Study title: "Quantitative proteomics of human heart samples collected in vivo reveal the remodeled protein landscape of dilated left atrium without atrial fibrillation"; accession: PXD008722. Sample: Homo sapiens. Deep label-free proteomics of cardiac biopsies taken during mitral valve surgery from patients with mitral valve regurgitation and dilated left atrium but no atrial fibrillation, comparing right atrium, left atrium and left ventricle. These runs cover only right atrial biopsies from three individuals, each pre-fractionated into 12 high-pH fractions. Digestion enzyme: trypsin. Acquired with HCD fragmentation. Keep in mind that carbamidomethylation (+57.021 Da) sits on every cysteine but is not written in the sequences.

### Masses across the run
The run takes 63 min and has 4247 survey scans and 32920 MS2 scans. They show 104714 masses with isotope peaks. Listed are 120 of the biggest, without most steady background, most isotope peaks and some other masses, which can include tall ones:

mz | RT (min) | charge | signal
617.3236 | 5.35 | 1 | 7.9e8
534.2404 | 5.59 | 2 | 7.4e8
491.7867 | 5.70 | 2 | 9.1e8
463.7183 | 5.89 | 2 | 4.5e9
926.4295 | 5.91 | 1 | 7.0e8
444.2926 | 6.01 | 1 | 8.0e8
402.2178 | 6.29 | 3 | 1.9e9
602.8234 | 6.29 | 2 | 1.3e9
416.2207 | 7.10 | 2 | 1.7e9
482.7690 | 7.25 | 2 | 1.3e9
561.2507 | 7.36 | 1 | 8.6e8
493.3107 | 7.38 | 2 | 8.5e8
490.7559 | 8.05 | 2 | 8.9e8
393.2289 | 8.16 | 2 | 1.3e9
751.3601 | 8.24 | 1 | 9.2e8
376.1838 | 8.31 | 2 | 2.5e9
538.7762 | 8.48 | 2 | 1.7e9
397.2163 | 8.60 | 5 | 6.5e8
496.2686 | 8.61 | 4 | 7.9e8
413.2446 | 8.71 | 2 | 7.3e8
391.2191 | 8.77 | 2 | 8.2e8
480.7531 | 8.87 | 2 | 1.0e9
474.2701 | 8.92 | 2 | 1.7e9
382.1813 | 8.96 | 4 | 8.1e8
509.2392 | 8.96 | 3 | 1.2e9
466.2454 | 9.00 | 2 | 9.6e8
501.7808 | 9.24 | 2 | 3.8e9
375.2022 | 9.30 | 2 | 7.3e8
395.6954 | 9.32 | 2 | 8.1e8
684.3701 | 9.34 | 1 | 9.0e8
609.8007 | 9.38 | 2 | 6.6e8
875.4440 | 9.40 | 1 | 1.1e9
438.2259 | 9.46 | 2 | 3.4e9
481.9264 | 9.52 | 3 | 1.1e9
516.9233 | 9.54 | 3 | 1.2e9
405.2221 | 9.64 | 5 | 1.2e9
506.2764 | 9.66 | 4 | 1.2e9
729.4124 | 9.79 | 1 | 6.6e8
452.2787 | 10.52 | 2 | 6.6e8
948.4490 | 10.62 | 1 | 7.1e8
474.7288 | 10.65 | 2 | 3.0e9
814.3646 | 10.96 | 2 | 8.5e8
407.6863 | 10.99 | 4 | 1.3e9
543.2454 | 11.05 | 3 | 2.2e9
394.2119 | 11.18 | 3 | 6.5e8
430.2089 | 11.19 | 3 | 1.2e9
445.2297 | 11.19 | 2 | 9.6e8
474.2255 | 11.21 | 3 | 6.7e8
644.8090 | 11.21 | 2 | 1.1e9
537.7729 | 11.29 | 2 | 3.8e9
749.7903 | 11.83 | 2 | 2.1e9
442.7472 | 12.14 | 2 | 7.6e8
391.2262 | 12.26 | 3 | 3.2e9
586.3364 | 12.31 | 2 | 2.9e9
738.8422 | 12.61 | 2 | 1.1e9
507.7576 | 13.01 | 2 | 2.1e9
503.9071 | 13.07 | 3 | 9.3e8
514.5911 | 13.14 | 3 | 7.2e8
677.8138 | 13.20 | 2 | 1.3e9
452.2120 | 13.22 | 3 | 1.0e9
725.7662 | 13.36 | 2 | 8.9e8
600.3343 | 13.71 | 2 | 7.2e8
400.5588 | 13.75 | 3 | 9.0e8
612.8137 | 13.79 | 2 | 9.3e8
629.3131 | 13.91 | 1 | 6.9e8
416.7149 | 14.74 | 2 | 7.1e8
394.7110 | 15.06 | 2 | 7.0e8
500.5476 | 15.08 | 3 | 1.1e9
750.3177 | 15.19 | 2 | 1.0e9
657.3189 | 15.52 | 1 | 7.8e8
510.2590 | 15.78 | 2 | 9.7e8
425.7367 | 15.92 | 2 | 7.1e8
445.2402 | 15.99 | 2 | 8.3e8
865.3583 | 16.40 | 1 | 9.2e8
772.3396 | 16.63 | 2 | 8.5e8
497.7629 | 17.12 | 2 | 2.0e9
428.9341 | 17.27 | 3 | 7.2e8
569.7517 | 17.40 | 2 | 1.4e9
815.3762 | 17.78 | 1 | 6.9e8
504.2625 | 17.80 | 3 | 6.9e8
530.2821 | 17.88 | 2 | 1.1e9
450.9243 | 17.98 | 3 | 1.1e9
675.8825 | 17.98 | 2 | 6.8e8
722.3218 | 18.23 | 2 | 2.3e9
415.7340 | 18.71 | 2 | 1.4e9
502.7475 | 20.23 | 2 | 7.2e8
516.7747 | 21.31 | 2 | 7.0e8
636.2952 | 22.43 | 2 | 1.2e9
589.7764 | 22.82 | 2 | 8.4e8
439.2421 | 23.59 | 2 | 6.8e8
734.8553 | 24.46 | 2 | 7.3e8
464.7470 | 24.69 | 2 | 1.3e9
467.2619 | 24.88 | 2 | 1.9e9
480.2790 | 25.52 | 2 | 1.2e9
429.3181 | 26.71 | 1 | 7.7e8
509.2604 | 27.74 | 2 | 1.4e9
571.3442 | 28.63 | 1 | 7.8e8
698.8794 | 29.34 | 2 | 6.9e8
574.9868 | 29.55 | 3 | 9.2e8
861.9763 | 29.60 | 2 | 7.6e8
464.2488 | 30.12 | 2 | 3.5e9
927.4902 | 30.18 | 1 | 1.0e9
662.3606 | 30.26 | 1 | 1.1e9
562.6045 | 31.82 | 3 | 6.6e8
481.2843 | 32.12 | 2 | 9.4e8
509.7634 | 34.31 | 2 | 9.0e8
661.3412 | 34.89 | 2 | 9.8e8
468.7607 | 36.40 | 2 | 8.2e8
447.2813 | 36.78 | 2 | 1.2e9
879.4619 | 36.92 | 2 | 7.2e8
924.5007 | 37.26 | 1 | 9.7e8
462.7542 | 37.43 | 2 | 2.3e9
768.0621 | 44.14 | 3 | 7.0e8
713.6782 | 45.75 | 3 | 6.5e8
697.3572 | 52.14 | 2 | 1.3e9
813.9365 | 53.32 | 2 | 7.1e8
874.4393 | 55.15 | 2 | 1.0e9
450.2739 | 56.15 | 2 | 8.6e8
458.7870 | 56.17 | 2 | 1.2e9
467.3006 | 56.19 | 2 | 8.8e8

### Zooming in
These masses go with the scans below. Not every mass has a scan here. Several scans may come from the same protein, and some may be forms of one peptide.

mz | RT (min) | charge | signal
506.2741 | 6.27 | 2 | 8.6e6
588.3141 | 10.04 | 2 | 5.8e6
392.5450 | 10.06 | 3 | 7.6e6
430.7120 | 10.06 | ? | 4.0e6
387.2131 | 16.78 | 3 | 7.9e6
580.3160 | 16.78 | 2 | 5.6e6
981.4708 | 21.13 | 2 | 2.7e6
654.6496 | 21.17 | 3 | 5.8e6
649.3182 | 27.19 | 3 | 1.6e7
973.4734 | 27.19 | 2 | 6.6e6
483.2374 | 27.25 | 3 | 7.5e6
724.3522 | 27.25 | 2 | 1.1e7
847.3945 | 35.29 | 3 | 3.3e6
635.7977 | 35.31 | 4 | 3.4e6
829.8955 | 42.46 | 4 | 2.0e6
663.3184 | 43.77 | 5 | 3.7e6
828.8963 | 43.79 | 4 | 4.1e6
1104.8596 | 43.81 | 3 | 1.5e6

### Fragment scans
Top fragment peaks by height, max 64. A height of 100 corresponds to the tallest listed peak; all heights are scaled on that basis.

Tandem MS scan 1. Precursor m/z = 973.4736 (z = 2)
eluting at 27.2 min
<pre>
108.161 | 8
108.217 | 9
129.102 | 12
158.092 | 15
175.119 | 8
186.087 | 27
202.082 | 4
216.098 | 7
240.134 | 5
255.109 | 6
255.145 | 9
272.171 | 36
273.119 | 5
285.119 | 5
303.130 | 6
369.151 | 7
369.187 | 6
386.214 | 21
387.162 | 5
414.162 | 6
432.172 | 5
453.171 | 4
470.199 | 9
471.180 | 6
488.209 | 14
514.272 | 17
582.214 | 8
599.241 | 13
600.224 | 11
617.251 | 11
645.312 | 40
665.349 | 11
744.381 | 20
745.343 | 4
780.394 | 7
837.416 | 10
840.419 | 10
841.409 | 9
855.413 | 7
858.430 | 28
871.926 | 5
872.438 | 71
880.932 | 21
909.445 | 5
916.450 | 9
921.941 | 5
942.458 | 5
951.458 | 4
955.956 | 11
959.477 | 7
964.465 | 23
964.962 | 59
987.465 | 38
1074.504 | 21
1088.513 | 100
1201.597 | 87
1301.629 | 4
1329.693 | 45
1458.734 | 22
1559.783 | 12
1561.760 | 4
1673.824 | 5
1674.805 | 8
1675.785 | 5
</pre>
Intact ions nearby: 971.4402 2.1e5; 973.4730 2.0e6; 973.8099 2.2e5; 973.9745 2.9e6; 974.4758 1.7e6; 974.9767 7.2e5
What each peak is: [(175.12, "y1 +R"), (272.17, "y2 +P"), (386.21, "y3 +N"), (514.27, "y4 +Q"), (645.31, "y5 +M"), (744.38, "y6 +V"), (872.44, "y7 +Q"), (987.47, "y8 +D"), (1088.51, "y9 +T"), (1201.60, "y10 +L"), (1329.69, "y11 +K"), (665.35, "y11²⁺"), (1458.73, "y12 +E"), (1559.78, "y13 +T"), (780.39, "y13²⁺"), (1673.82, "y14 +N"), (837.42, "y14²⁺"), (880.93, "y15²⁺ +S"), (916.45, "y16²⁺ +A"), (186.09, "b2 +NA"), (273.12, "b3 +S"), (387.16, "b4 +N"), (488.21, "b5 +T"), (617.25, "b6 +E"), (745.34, "b7 +K"), (858.43, "b8 +L"), (959.48, "b9 +T"), (1074.50, "b10 +D"), (1301.63, "b12 +QV"), (255.15, "y2-NH3"), (369.19, "y3-NH3"), (855.41, "y7-NH3"), (871.93, "y15-H2O²⁺"), (255.11, "b3-H2O"), (369.15, "b4-H2O"), (470.20, "b5-H2O"), (471.18, "b5-NH3"), (599.24, "b6-H2O"), (600.22, "b6-NH3"), (840.42, "b8-H2O"), (841.41, "b8-NH3"), (942.46, "b9-NH3"), (158.09, "a2"), (964.47, "p-H2O²⁺"), (964.96, "p-NH3²⁺"), (202.08, "int(SN)"), (216.10, "int(NT)"), (285.12, "int(SNT-H2O)"), (303.13, "int(SNT)"), (432.17, "int(SNTE)")]
First choice: NASNTEKLTDQVMQNPR
Match confidence: 99%
Protein: Nucleosome assembly protein 1-like 4 (NAP1L4, Q99733)

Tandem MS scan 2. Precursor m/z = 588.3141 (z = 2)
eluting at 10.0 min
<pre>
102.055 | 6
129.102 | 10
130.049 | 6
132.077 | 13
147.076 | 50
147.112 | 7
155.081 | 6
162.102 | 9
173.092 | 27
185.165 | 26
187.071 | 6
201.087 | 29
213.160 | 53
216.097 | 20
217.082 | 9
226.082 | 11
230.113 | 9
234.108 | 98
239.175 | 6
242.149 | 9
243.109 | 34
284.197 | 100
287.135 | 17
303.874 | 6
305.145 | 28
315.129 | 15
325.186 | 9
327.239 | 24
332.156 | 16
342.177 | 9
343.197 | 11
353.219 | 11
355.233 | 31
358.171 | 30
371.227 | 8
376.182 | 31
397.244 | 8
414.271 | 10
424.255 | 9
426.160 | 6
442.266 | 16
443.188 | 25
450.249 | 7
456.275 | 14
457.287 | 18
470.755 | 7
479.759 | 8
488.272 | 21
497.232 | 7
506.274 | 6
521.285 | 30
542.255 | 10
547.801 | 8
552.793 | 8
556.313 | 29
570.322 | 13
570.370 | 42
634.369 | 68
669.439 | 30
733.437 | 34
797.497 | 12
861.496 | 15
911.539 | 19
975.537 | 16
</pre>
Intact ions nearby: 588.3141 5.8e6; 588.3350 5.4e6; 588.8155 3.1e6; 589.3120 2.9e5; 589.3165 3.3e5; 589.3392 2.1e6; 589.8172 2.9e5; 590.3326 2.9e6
What each peak is: [(147.11, "y1 +K"), (450.25, "y3 +M(ox)R"), (521.29, "y4 +A"), (634.37, "y5 +L"), (733.44, "y6 +V"), (861.50, "y7 +Q"), (975.54, "y8 +N"), (488.27, "y8²⁺"), (552.79, "y9²⁺ +E"), (201.09, "b2 +AE"), (315.13, "b3 +N"), (443.19, "b4 +Q"), (542.26, "b5 +V"), (129.10, "y1-H2O"), (457.29, "y4-CH4SO"), (570.37, "y5-CH4SO"), (669.44, "y6-CH4SO"), (797.50, "y7-CH4SO"), (911.54, "y8-CH4SO"), (456.28, "y8-CH4SO²⁺"), (479.76, "y8-NH3²⁺"), (426.16, "b4-NH3"), (173.09, "a2"), (287.14, "a3"), (556.31, "p-CH4SO²⁺"), (284.20, "int(VLA)"), (342.18, "int(NQV)"), (102.06, "immonium E")]
First choice: AENQVLAM(ox)RK
Match confidence: 99%
Protein: B-cell receptor-associated protein 31 (BCAP31, P51572)

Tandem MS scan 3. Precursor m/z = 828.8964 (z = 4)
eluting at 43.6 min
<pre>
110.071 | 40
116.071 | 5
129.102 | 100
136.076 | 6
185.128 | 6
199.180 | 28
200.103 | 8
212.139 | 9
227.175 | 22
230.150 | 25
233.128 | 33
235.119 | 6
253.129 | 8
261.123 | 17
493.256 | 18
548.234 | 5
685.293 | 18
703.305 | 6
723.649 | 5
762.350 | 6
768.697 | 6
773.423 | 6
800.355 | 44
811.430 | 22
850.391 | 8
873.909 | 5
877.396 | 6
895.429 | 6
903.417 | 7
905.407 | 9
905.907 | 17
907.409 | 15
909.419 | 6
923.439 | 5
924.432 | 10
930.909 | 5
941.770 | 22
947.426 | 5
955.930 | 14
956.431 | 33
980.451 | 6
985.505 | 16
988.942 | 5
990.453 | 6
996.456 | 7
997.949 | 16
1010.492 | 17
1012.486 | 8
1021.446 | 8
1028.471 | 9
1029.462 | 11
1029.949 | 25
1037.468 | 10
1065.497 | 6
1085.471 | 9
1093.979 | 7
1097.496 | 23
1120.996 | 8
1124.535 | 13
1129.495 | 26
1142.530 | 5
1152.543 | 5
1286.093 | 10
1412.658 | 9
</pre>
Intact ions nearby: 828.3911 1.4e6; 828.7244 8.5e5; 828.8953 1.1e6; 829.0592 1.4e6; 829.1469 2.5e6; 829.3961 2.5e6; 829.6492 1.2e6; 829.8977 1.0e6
What each peak is: [(116.07, "y1 +P"), (253.13, "y2 +H"), (703.31, "y6"), (800.36, "y7 +P"), (1010.49, "y9 +PL"), (1124.54, "y10 +N"), (923.44, "y16²⁺"), (909.42, "y24³⁺"), (941.77, "y25³⁺ +P"), (1028.47, "y27³⁺ +PY"), (230.15, "b2 +TK"), (235.12, "y2-H2O"), (685.29, "y6-H2O"), (895.43, "y8-H2O"), (212.14, "b2-H2O"), (924.43, "b16-H2O²⁺"), (548.23, "int(PTGYE)"), (110.07, "immonium H"), (136.08, "immonium Y")]
First choice: TKPYPWGDGNHTLFHNSHVNPLPTGYEHP
Match confidence: 90%
Protein: Cytochrome c oxidase subunit 6A2, mitochondrial (COX6A2, Q02221)

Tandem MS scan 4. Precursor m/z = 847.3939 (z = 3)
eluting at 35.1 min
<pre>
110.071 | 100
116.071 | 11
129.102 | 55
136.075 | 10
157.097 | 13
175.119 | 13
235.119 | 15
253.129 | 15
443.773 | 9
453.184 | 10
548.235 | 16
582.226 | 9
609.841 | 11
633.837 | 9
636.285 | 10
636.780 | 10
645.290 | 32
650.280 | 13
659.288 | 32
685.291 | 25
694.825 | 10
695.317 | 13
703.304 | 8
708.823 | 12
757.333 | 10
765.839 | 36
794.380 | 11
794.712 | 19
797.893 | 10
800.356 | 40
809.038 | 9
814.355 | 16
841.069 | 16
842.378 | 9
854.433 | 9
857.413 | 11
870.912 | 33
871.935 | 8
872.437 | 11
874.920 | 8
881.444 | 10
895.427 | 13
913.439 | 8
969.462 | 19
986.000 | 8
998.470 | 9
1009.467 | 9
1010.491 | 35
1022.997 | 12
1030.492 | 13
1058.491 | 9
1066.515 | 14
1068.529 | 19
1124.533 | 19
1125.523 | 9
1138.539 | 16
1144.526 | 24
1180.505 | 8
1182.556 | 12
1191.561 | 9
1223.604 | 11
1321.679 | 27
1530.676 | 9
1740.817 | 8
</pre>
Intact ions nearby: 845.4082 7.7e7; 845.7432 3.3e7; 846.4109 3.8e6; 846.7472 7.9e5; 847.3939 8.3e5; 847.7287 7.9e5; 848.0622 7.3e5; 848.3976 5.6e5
Relative to scan 3, this peptide measures about 772.40 Da lighter. Shared peaks include that scan's y1, y2, y6, y7, y9 and y10.
What each peak is: [(116.07, "y1 +P"), (253.13, "y2 +H"), (703.30, "y6"), (800.36, "y7 +P"), (913.44, "y8 +L"), (1010.49, "y9 +P"), (1124.53, "y10 +N"), (1223.60, "y11 +V"), (1030.49, "y18²⁺"), (582.23, "b6"), (842.38, "b8 +LF"), (1180.51, "b11 +HNS"), (659.29, "b12²⁺ +H"), (708.82, "b13²⁺ +V"), (1530.68, "b14 +N"), (765.84, "b14²⁺"), (1740.82, "b16 +PL"), (870.91, "b16²⁺"), (998.47, "b19²⁺ +PTG"), (1144.53, "b21²⁺ +YE"), (235.12, "y2-H2O"), (685.29, "y6-H2O"), (895.43, "y8-H2O"), (650.28, "b12-H2O²⁺"), (757.33, "b14-NH3²⁺"), (548.24, "int(PTGYE)"), (110.07, "immonium H"), (136.08, "immonium Y")]
First choice: GDGNHTLFHNSHVNPLPTGYEHP
Match confidence: 99%
Protein: Cytochrome c oxidase subunit 6A2, mitochondrial (COX6A2, Q02221)

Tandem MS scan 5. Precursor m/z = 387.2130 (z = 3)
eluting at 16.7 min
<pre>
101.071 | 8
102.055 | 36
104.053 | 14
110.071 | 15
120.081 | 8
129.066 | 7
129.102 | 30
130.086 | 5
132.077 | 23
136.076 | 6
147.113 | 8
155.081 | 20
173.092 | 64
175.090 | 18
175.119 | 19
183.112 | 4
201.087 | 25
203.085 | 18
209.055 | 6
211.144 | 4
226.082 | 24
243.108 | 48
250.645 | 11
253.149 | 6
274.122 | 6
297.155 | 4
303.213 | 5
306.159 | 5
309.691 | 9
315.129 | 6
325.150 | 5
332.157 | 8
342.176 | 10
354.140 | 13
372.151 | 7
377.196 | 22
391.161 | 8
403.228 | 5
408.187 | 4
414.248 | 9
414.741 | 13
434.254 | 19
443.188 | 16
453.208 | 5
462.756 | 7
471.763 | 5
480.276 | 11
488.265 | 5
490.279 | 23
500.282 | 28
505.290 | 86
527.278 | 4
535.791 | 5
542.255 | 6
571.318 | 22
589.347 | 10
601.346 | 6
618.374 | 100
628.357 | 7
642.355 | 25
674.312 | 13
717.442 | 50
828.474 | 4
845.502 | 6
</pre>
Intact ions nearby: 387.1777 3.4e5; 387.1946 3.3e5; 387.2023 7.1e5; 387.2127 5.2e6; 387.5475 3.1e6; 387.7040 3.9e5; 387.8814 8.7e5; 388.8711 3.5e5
Against scan 2, this peptide measures about 16.00 Da lighter. Recurring here: that scan's b2, b3, b4, b5 and y1. Shifted by that mass: that scan's y3 to 434.25, y4 to 505.29, y5 to 618.37, y6 to 717.44, y7 to 845.50.
What each peak is: [(147.11, "y1 +K"), (303.21, "y2 +R"), (434.25, "y3 +M"), (505.29, "y4 +A"), (253.15, "y4²⁺"), (618.37, "y5 +L"), (309.69, "y5²⁺"), (717.44, "y6 +V"), (845.50, "y7 +Q"), (480.28, "y8²⁺ +N"), (201.09, "b2 +AE"), (315.13, "b3 +N"), (443.19, "b4 +Q"), (542.26, "b5 +V"), (129.10, "y1-H2O"), (130.09, "y1-NH3"), (488.27, "y4-NH3"), (601.35, "y5-NH3"), (828.47, "y7-NH3"), (414.74, "y7-NH3²⁺"), (471.76, "y8-NH3²⁺"), (535.79, "y9-H2O²⁺"), (173.09, "a2"), (175.09, "int(AM-CO)"), (203.09, "int(AM)"), (243.11, "int(NQ)"), (342.18, "int(NQV)"), (354.14, "int(ENQ-H2O)"), (372.15, "int(ENQ)"), (101.07, "immonium Q"), (102.06, "immonium E"), (104.05, "immonium M")]
First choice: AENQVLAMRK
Match confidence: 99%
Protein: B-cell receptor-associated protein 31 (BCAP31, P51572)

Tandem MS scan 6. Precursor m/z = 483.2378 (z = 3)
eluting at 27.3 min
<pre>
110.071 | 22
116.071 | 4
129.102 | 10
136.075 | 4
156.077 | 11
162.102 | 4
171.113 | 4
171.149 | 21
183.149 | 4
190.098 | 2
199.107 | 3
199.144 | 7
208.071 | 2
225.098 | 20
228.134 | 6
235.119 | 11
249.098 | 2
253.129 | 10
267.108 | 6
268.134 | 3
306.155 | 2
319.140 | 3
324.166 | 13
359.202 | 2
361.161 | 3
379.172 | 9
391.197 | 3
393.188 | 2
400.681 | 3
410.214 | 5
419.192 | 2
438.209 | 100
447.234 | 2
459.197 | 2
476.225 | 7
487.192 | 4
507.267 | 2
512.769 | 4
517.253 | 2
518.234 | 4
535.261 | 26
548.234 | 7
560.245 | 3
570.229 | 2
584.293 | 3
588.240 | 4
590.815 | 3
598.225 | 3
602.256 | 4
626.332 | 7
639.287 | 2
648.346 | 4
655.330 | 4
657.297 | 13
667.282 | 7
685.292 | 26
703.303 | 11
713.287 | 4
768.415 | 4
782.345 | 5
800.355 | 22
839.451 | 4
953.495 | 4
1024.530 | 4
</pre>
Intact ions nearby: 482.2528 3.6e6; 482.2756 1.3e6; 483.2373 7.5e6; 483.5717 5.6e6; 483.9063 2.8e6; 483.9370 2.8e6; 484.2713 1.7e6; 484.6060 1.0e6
Compared with scan 4, the neutral mass is about 1092.47 Da lighter. Recurring here: scan 4's y1, y2, y6 and y7. Shifted by that mass: that scan's b14 to 438.21 (b4 here), b16 to 648.35 (b6 here).
What each peak is: [(116.07, "y1 +P"), (253.13, "y2 +H"), (602.26, "y5 +GYE"), (703.30, "y6 +T"), (800.36, "y7 +P"), (400.68, "y7²⁺"), (225.10, "b2 +SH"), (324.17, "b3 +V"), (438.21, "b4 +N"), (535.26, "b5 +P"), (268.13, "b5²⁺"), (648.35, "b6 +L"), (235.12, "y2-H2O"), (685.29, "y6-H2O"), (782.35, "y7-H2O"), (306.16, "b3-H2O"), (517.25, "b5-H2O"), (518.23, "b5-NH3"), (410.21, "a4"), (507.27, "a5"), (171.11, "int(PT-CO)"), (199.11, "int(PT)"), (249.10, "int(EH-H2O)"), (267.11, "int(EH)"), (419.19, "int(PTGY)"), (487.19, "int(GYEH)"), (548.23, "int(PTGYE)"), (110.07, "immonium H"), (136.08, "immonium Y")]
First choice: SHVNPLPTGYEHP
Match confidence: 99%
Protein: Cytochrome c oxidase subunit 6A2, mitochondrial (COX6A2, Q02221)

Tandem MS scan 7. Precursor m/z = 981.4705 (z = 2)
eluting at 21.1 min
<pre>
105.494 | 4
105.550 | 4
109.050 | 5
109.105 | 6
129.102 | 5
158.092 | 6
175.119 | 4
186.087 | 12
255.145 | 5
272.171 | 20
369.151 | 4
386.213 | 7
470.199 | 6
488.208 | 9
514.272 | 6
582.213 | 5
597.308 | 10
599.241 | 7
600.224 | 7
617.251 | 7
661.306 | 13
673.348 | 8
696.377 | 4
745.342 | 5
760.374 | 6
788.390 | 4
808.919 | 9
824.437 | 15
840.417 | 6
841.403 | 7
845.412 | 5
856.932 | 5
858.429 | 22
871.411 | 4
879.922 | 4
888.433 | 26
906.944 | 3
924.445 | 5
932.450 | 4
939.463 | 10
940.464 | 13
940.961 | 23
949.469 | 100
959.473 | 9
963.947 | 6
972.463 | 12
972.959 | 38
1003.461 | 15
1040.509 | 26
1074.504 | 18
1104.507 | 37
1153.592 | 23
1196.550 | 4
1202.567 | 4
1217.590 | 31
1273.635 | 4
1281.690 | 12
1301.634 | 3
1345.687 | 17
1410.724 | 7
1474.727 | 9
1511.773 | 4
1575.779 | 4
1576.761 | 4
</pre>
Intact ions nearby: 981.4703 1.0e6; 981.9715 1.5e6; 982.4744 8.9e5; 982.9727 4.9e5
Compared with scan 1, this peptide measures about 15.99 Da heavier. Recurring here: scan 1's b8, b9, b10, b12, y1, y2, y3 and y4. Shifted by that mass: scan 1's y5 to 661.31, y6 to 760.37, y7 to 888.43, y8 to 1003.46, y9 to 1104.51.
What each peak is: [(175.12, "y1 +R"), (272.17, "y2 +P"), (386.21, "y3 +N"), (514.27, "y4 +Q"), (661.31, "y5 +M(ox)"), (760.37, "y6 +V"), (888.43, "y7 +Q"), (1003.46, "y8 +D"), (1104.51, "y9 +T"), (1217.59, "y10 +L"), (1345.69, "y11 +K"), (673.35, "y11²⁺"), (1474.73, "y12 +E"), (1575.78, "y13 +T"), (788.39, "y13²⁺"), (845.41, "y14²⁺ +N"), (924.45, "y16²⁺ +AS"), (186.09, "b2 +NA"), (488.21, "b5 +SNT"), (617.25, "b6 +E"), (745.34, "b7 +K"), (858.43, "b8 +L"), (959.47, "b9 +T"), (1074.50, "b10 +D"), (1202.57, "b11 +Q"), (1301.63, "b12 +V"), (255.15, "y2-NH3"), (597.31, "y5-CH4SO"), (696.38, "y6-CH4SO"), (824.44, "y7-CH4SO"), (871.41, "y7-NH3"), (939.46, "y8-CH4SO"), (1040.51, "y9-CH4SO"), (1153.59, "y10-CH4SO"), (1281.69, "y11-CH4SO"), (1410.72, "y12-CH4SO"), (1511.77, "y13-CH4SO"), (879.92, "y15-H2O²⁺"), (369.15, "b4-H2O"), (470.20, "b5-H2O"), (599.24, "b6-H2O"), (600.22, "b6-NH3"), (840.42, "b8-H2O"), (841.40, "b8-NH3"), (158.09, "a2"), (1273.64, "a12"), (949.47, "p-CH4SO²⁺"), (972.46, "p-H2O²⁺"), (972.96, "p-NH3²⁺")]
First choice: NASNTEKLTDQVM(ox)QNPR
Match confidence: 99%
Protein: Nucleosome assembly protein 1-like 4 (NAP1L4, Q99733)

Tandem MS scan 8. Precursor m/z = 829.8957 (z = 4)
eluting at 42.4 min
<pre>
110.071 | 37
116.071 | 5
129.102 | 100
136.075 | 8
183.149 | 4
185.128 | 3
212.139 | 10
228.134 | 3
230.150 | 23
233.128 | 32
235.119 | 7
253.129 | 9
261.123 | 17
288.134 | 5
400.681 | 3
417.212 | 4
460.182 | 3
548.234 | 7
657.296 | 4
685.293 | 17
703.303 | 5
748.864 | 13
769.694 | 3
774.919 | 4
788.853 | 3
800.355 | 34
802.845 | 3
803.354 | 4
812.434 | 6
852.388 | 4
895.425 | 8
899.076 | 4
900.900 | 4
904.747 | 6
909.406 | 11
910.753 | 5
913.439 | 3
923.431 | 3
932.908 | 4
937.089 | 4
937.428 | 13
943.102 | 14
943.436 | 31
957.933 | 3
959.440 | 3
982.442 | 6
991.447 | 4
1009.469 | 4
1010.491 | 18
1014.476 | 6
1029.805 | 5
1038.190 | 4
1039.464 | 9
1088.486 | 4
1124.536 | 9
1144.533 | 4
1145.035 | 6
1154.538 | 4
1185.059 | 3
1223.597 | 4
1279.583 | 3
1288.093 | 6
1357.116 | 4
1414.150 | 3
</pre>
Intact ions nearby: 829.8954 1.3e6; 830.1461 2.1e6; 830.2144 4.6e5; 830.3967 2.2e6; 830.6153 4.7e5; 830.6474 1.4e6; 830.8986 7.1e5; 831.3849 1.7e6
What each peak is: [(116.07, "y1 +P"), (253.13, "y2 +H"), (703.30, "y6"), (800.36, "y7 +P"), (400.68, "y7²⁺"), (913.44, "y8 +L"), (1010.49, "y9 +P"), (1124.54, "y10 +N"), (1223.60, "y11 +V"), (923.43, "y16²⁺"), (910.75, "y24³⁺"), (1414.15, "y25²⁺ +P"), (943.10, "y25³⁺"), (1029.81, "y27³⁺ +PY"), (230.15, "b2 +TK"), (769.69, "b20³⁺"), (235.12, "y2-H2O"), (685.29, "y6-H2O"), (895.43, "y8-H2O"), (1357.12, "y24-NH3²⁺"), (212.14, "b2-H2O"), (1145.04, "b20-H2O²⁺"), (460.18, "int(PW(kyn)GD)"), (548.23, "int(PTGYE)"), (110.07, "immonium H"), (136.08, "immonium Y"), (943.44, "y25³⁺ 13C")]
First choice: TKPYPW(kyn)GDGNHTLFHNSHVNPLPTGYEHP
Match confidence: 35%
Protein: Cytochrome c oxidase subunit 6A2, mitochondrial (COX6A2, Q02221), if the peptide is right

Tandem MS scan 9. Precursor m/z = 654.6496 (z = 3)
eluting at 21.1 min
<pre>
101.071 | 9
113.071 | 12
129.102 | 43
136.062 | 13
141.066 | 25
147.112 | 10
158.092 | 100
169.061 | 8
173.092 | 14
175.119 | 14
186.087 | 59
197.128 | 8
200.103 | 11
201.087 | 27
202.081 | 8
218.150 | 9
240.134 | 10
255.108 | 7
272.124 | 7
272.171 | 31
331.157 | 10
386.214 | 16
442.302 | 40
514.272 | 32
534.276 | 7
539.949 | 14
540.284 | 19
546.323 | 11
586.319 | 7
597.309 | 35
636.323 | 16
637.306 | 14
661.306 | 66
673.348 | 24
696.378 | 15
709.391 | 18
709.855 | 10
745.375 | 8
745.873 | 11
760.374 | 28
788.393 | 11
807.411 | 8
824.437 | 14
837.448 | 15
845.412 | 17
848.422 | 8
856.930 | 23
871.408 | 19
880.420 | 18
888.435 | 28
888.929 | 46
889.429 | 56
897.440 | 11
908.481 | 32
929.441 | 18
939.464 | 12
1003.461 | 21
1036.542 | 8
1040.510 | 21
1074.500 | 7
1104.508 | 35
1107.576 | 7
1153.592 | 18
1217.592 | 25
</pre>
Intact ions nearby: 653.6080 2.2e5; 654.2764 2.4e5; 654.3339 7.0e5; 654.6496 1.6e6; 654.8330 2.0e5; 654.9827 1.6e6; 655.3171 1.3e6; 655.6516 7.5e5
Same neutral mass as scan 7, at another charge and at about the same time. Shared peaks include scan 7's y6, y7, y8, y9, y10, y11²⁺, y13²⁺ and y14²⁺.
What each peak is: [(175.12, "y1 +R"), (272.17, "y2 +P"), (386.21, "y3 +N"), (514.27, "y4 +Q"), (661.31, "y5 +M(ox)"), (331.16, "y5²⁺"), (760.37, "y6 +V"), (888.44, "y7 +Q"), (1003.46, "y8 +D"), (1104.51, "y9 +T"), (1217.59, "y10 +L"), (673.35, "y11²⁺ +K"), (788.39, "y13²⁺ +TE"), (845.41, "y14²⁺ +N"), (888.93, "y15²⁺ +S"), (186.09, "b2 +NA"), (1074.50, "b10"), (597.31, "y5-CH4SO"), (696.38, "y6-CH4SO"), (824.44, "y7-CH4SO"), (871.41, "y7-NH3"), (939.46, "y8-CH4SO"), (1040.51, "y9-CH4SO"), (1153.59, "y10-CH4SO"), (856.93, "y15-CH4SO²⁺"), (880.42, "y15-NH3²⁺"), (169.06, "b2-NH3"), (255.11, "b3-H2O"), (158.09, "a2"), (202.08, "int(SN)"), (101.07, "immonium Q"), (889.43, "y15²⁺ 13C")]
First choice: NASNTEKLTDQVM(ox)QNPR
Match confidence: 99%
Protein: Nucleosome assembly protein 1-like 4 (NAP1L4, Q99733)
Apparently also in the isolation window: AEAQAQYSAAVAK (2+), giving y1 147.11, b2 201.09, y2 218.15, b3 272.12, y6 546.32, y7 709.39, y8 837.45, y9 908.48, y10 1036.54, y11 1107.58

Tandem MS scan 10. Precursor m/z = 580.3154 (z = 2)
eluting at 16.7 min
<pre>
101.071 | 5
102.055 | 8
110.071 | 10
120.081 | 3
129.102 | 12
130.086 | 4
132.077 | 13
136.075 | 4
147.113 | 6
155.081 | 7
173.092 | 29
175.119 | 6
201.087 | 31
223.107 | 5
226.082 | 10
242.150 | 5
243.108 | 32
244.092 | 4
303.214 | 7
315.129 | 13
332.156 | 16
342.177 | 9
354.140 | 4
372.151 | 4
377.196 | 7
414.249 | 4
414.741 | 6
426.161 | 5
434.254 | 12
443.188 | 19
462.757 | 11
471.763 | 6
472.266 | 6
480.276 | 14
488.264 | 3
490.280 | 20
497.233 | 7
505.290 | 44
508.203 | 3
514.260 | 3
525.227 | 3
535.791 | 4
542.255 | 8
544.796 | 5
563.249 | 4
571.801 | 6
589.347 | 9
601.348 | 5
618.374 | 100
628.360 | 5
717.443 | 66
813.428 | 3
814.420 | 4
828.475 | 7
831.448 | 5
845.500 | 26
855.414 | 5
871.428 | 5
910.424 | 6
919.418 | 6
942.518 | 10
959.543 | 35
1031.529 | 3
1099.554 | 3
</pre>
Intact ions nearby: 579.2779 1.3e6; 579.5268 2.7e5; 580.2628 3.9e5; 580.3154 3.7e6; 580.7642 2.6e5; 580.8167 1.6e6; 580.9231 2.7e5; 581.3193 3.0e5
The same neutral mass as scan 5, at another charge and at about the same time. Recurring here: that scan's y1, y2, y3, y4, y5, y6, y7 and y8²⁺.
What each peak is: [(147.11, "y1 +K"), (303.21, "y2 +R"), (434.25, "y3 +M"), (505.29, "y4 +A"), (618.37, "y5 +L"), (717.44, "y6 +V"), (845.50, "y7 +Q"), (959.54, "y8 +N"), (480.28, "y8²⁺"), (544.80, "y9²⁺ +E"), (201.09, "b2 +AE"), (315.13, "b3 +N"), (443.19, "b4 +Q"), (542.26, "b5 +V"), (129.10, "y1-H2O"), (130.09, "y1-NH3"), (488.26, "y4-NH3"), (601.35, "y5-NH3"), (828.48, "y7-NH3"), (414.74, "y7-NH3²⁺"), (942.52, "y8-NH3"), (471.76, "y8-NH3²⁺"), (535.79, "y9-H2O²⁺"), (426.16, "b4-NH3"), (525.23, "b5-NH3"), (173.09, "a2"), (514.26, "a5"), (571.80, "p-NH3²⁺"), (226.08, "int(EN-H2O)"), (243.11, "int(NQ)"), (244.09, "int(EN)"), (342.18, "int(NQV)"), (354.14, "int(ENQ-H2O)"), (372.15, "int(ENQ)"), (472.27, "int(LAMR)"), (101.07, "immonium Q"), (102.06, "immonium E")]
First choice: AENQVLAMRK
Match confidence: 99%
Protein: B-cell receptor-associated protein 31 (BCAP31, P51572)

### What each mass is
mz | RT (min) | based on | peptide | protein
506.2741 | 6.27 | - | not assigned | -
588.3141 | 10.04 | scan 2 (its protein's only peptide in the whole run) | AENQVLAM(ox)RK | BCAP31 (rests on one peptide)
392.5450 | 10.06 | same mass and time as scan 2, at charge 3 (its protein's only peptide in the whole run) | AENQVLAM(ox)RK | BCAP31 (rests on one peptide)
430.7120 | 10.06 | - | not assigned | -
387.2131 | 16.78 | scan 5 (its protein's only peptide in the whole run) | AENQVLAMRK | BCAP31 (rests on one peptide)
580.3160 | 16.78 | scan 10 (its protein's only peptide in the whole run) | AENQVLAMRK | BCAP31 (rests on one peptide)
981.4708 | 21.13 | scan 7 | NASNTEKLTDQVM(ox)QNPR | NAP1L4
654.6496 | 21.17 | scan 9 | NASNTEKLTDQVM(ox)QNPR | NAP1L4
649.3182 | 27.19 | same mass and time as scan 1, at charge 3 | NASNTEKLTDQVMQNPR | NAP1L4
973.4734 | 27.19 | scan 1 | NASNTEKLTDQVMQNPR | NAP1L4
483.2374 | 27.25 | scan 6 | SHVNPLPTGYEHP | COX6A2
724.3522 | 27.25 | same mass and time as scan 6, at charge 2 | SHVNPLPTGYEHP | COX6A2
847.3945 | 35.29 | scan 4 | GDGNHTLFHNSHVNPLPTGYEHP | COX6A2
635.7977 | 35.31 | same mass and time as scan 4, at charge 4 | GDGNHTLFHNSHVNPLPTGYEHP | COX6A2
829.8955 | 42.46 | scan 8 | TKPYPW(kyn)GDGNHTLFHNSHVNPLPTGYEHP (only a guess) | COX6A2, if the peptide is right
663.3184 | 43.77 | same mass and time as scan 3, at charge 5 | TKPYPWGDGNHTLFHNSHVNPLPTGYEHP | COX6A2
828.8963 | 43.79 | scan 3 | TKPYPWGDGNHTLFHNSHVNPLPTGYEHP | COX6A2
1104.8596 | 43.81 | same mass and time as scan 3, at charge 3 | TKPYPWGDGNHTLFHNSHVNPLPTGYEHP | COX6A2

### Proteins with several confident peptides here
- Scans 3, 4 and 6: 3 peptides of Cytochrome c oxidase subunit 6A2, mitochondrial (COX6A2, Q02221). These scans cover residues 69-97 of its 97 residues. Scan 8 may belong here too.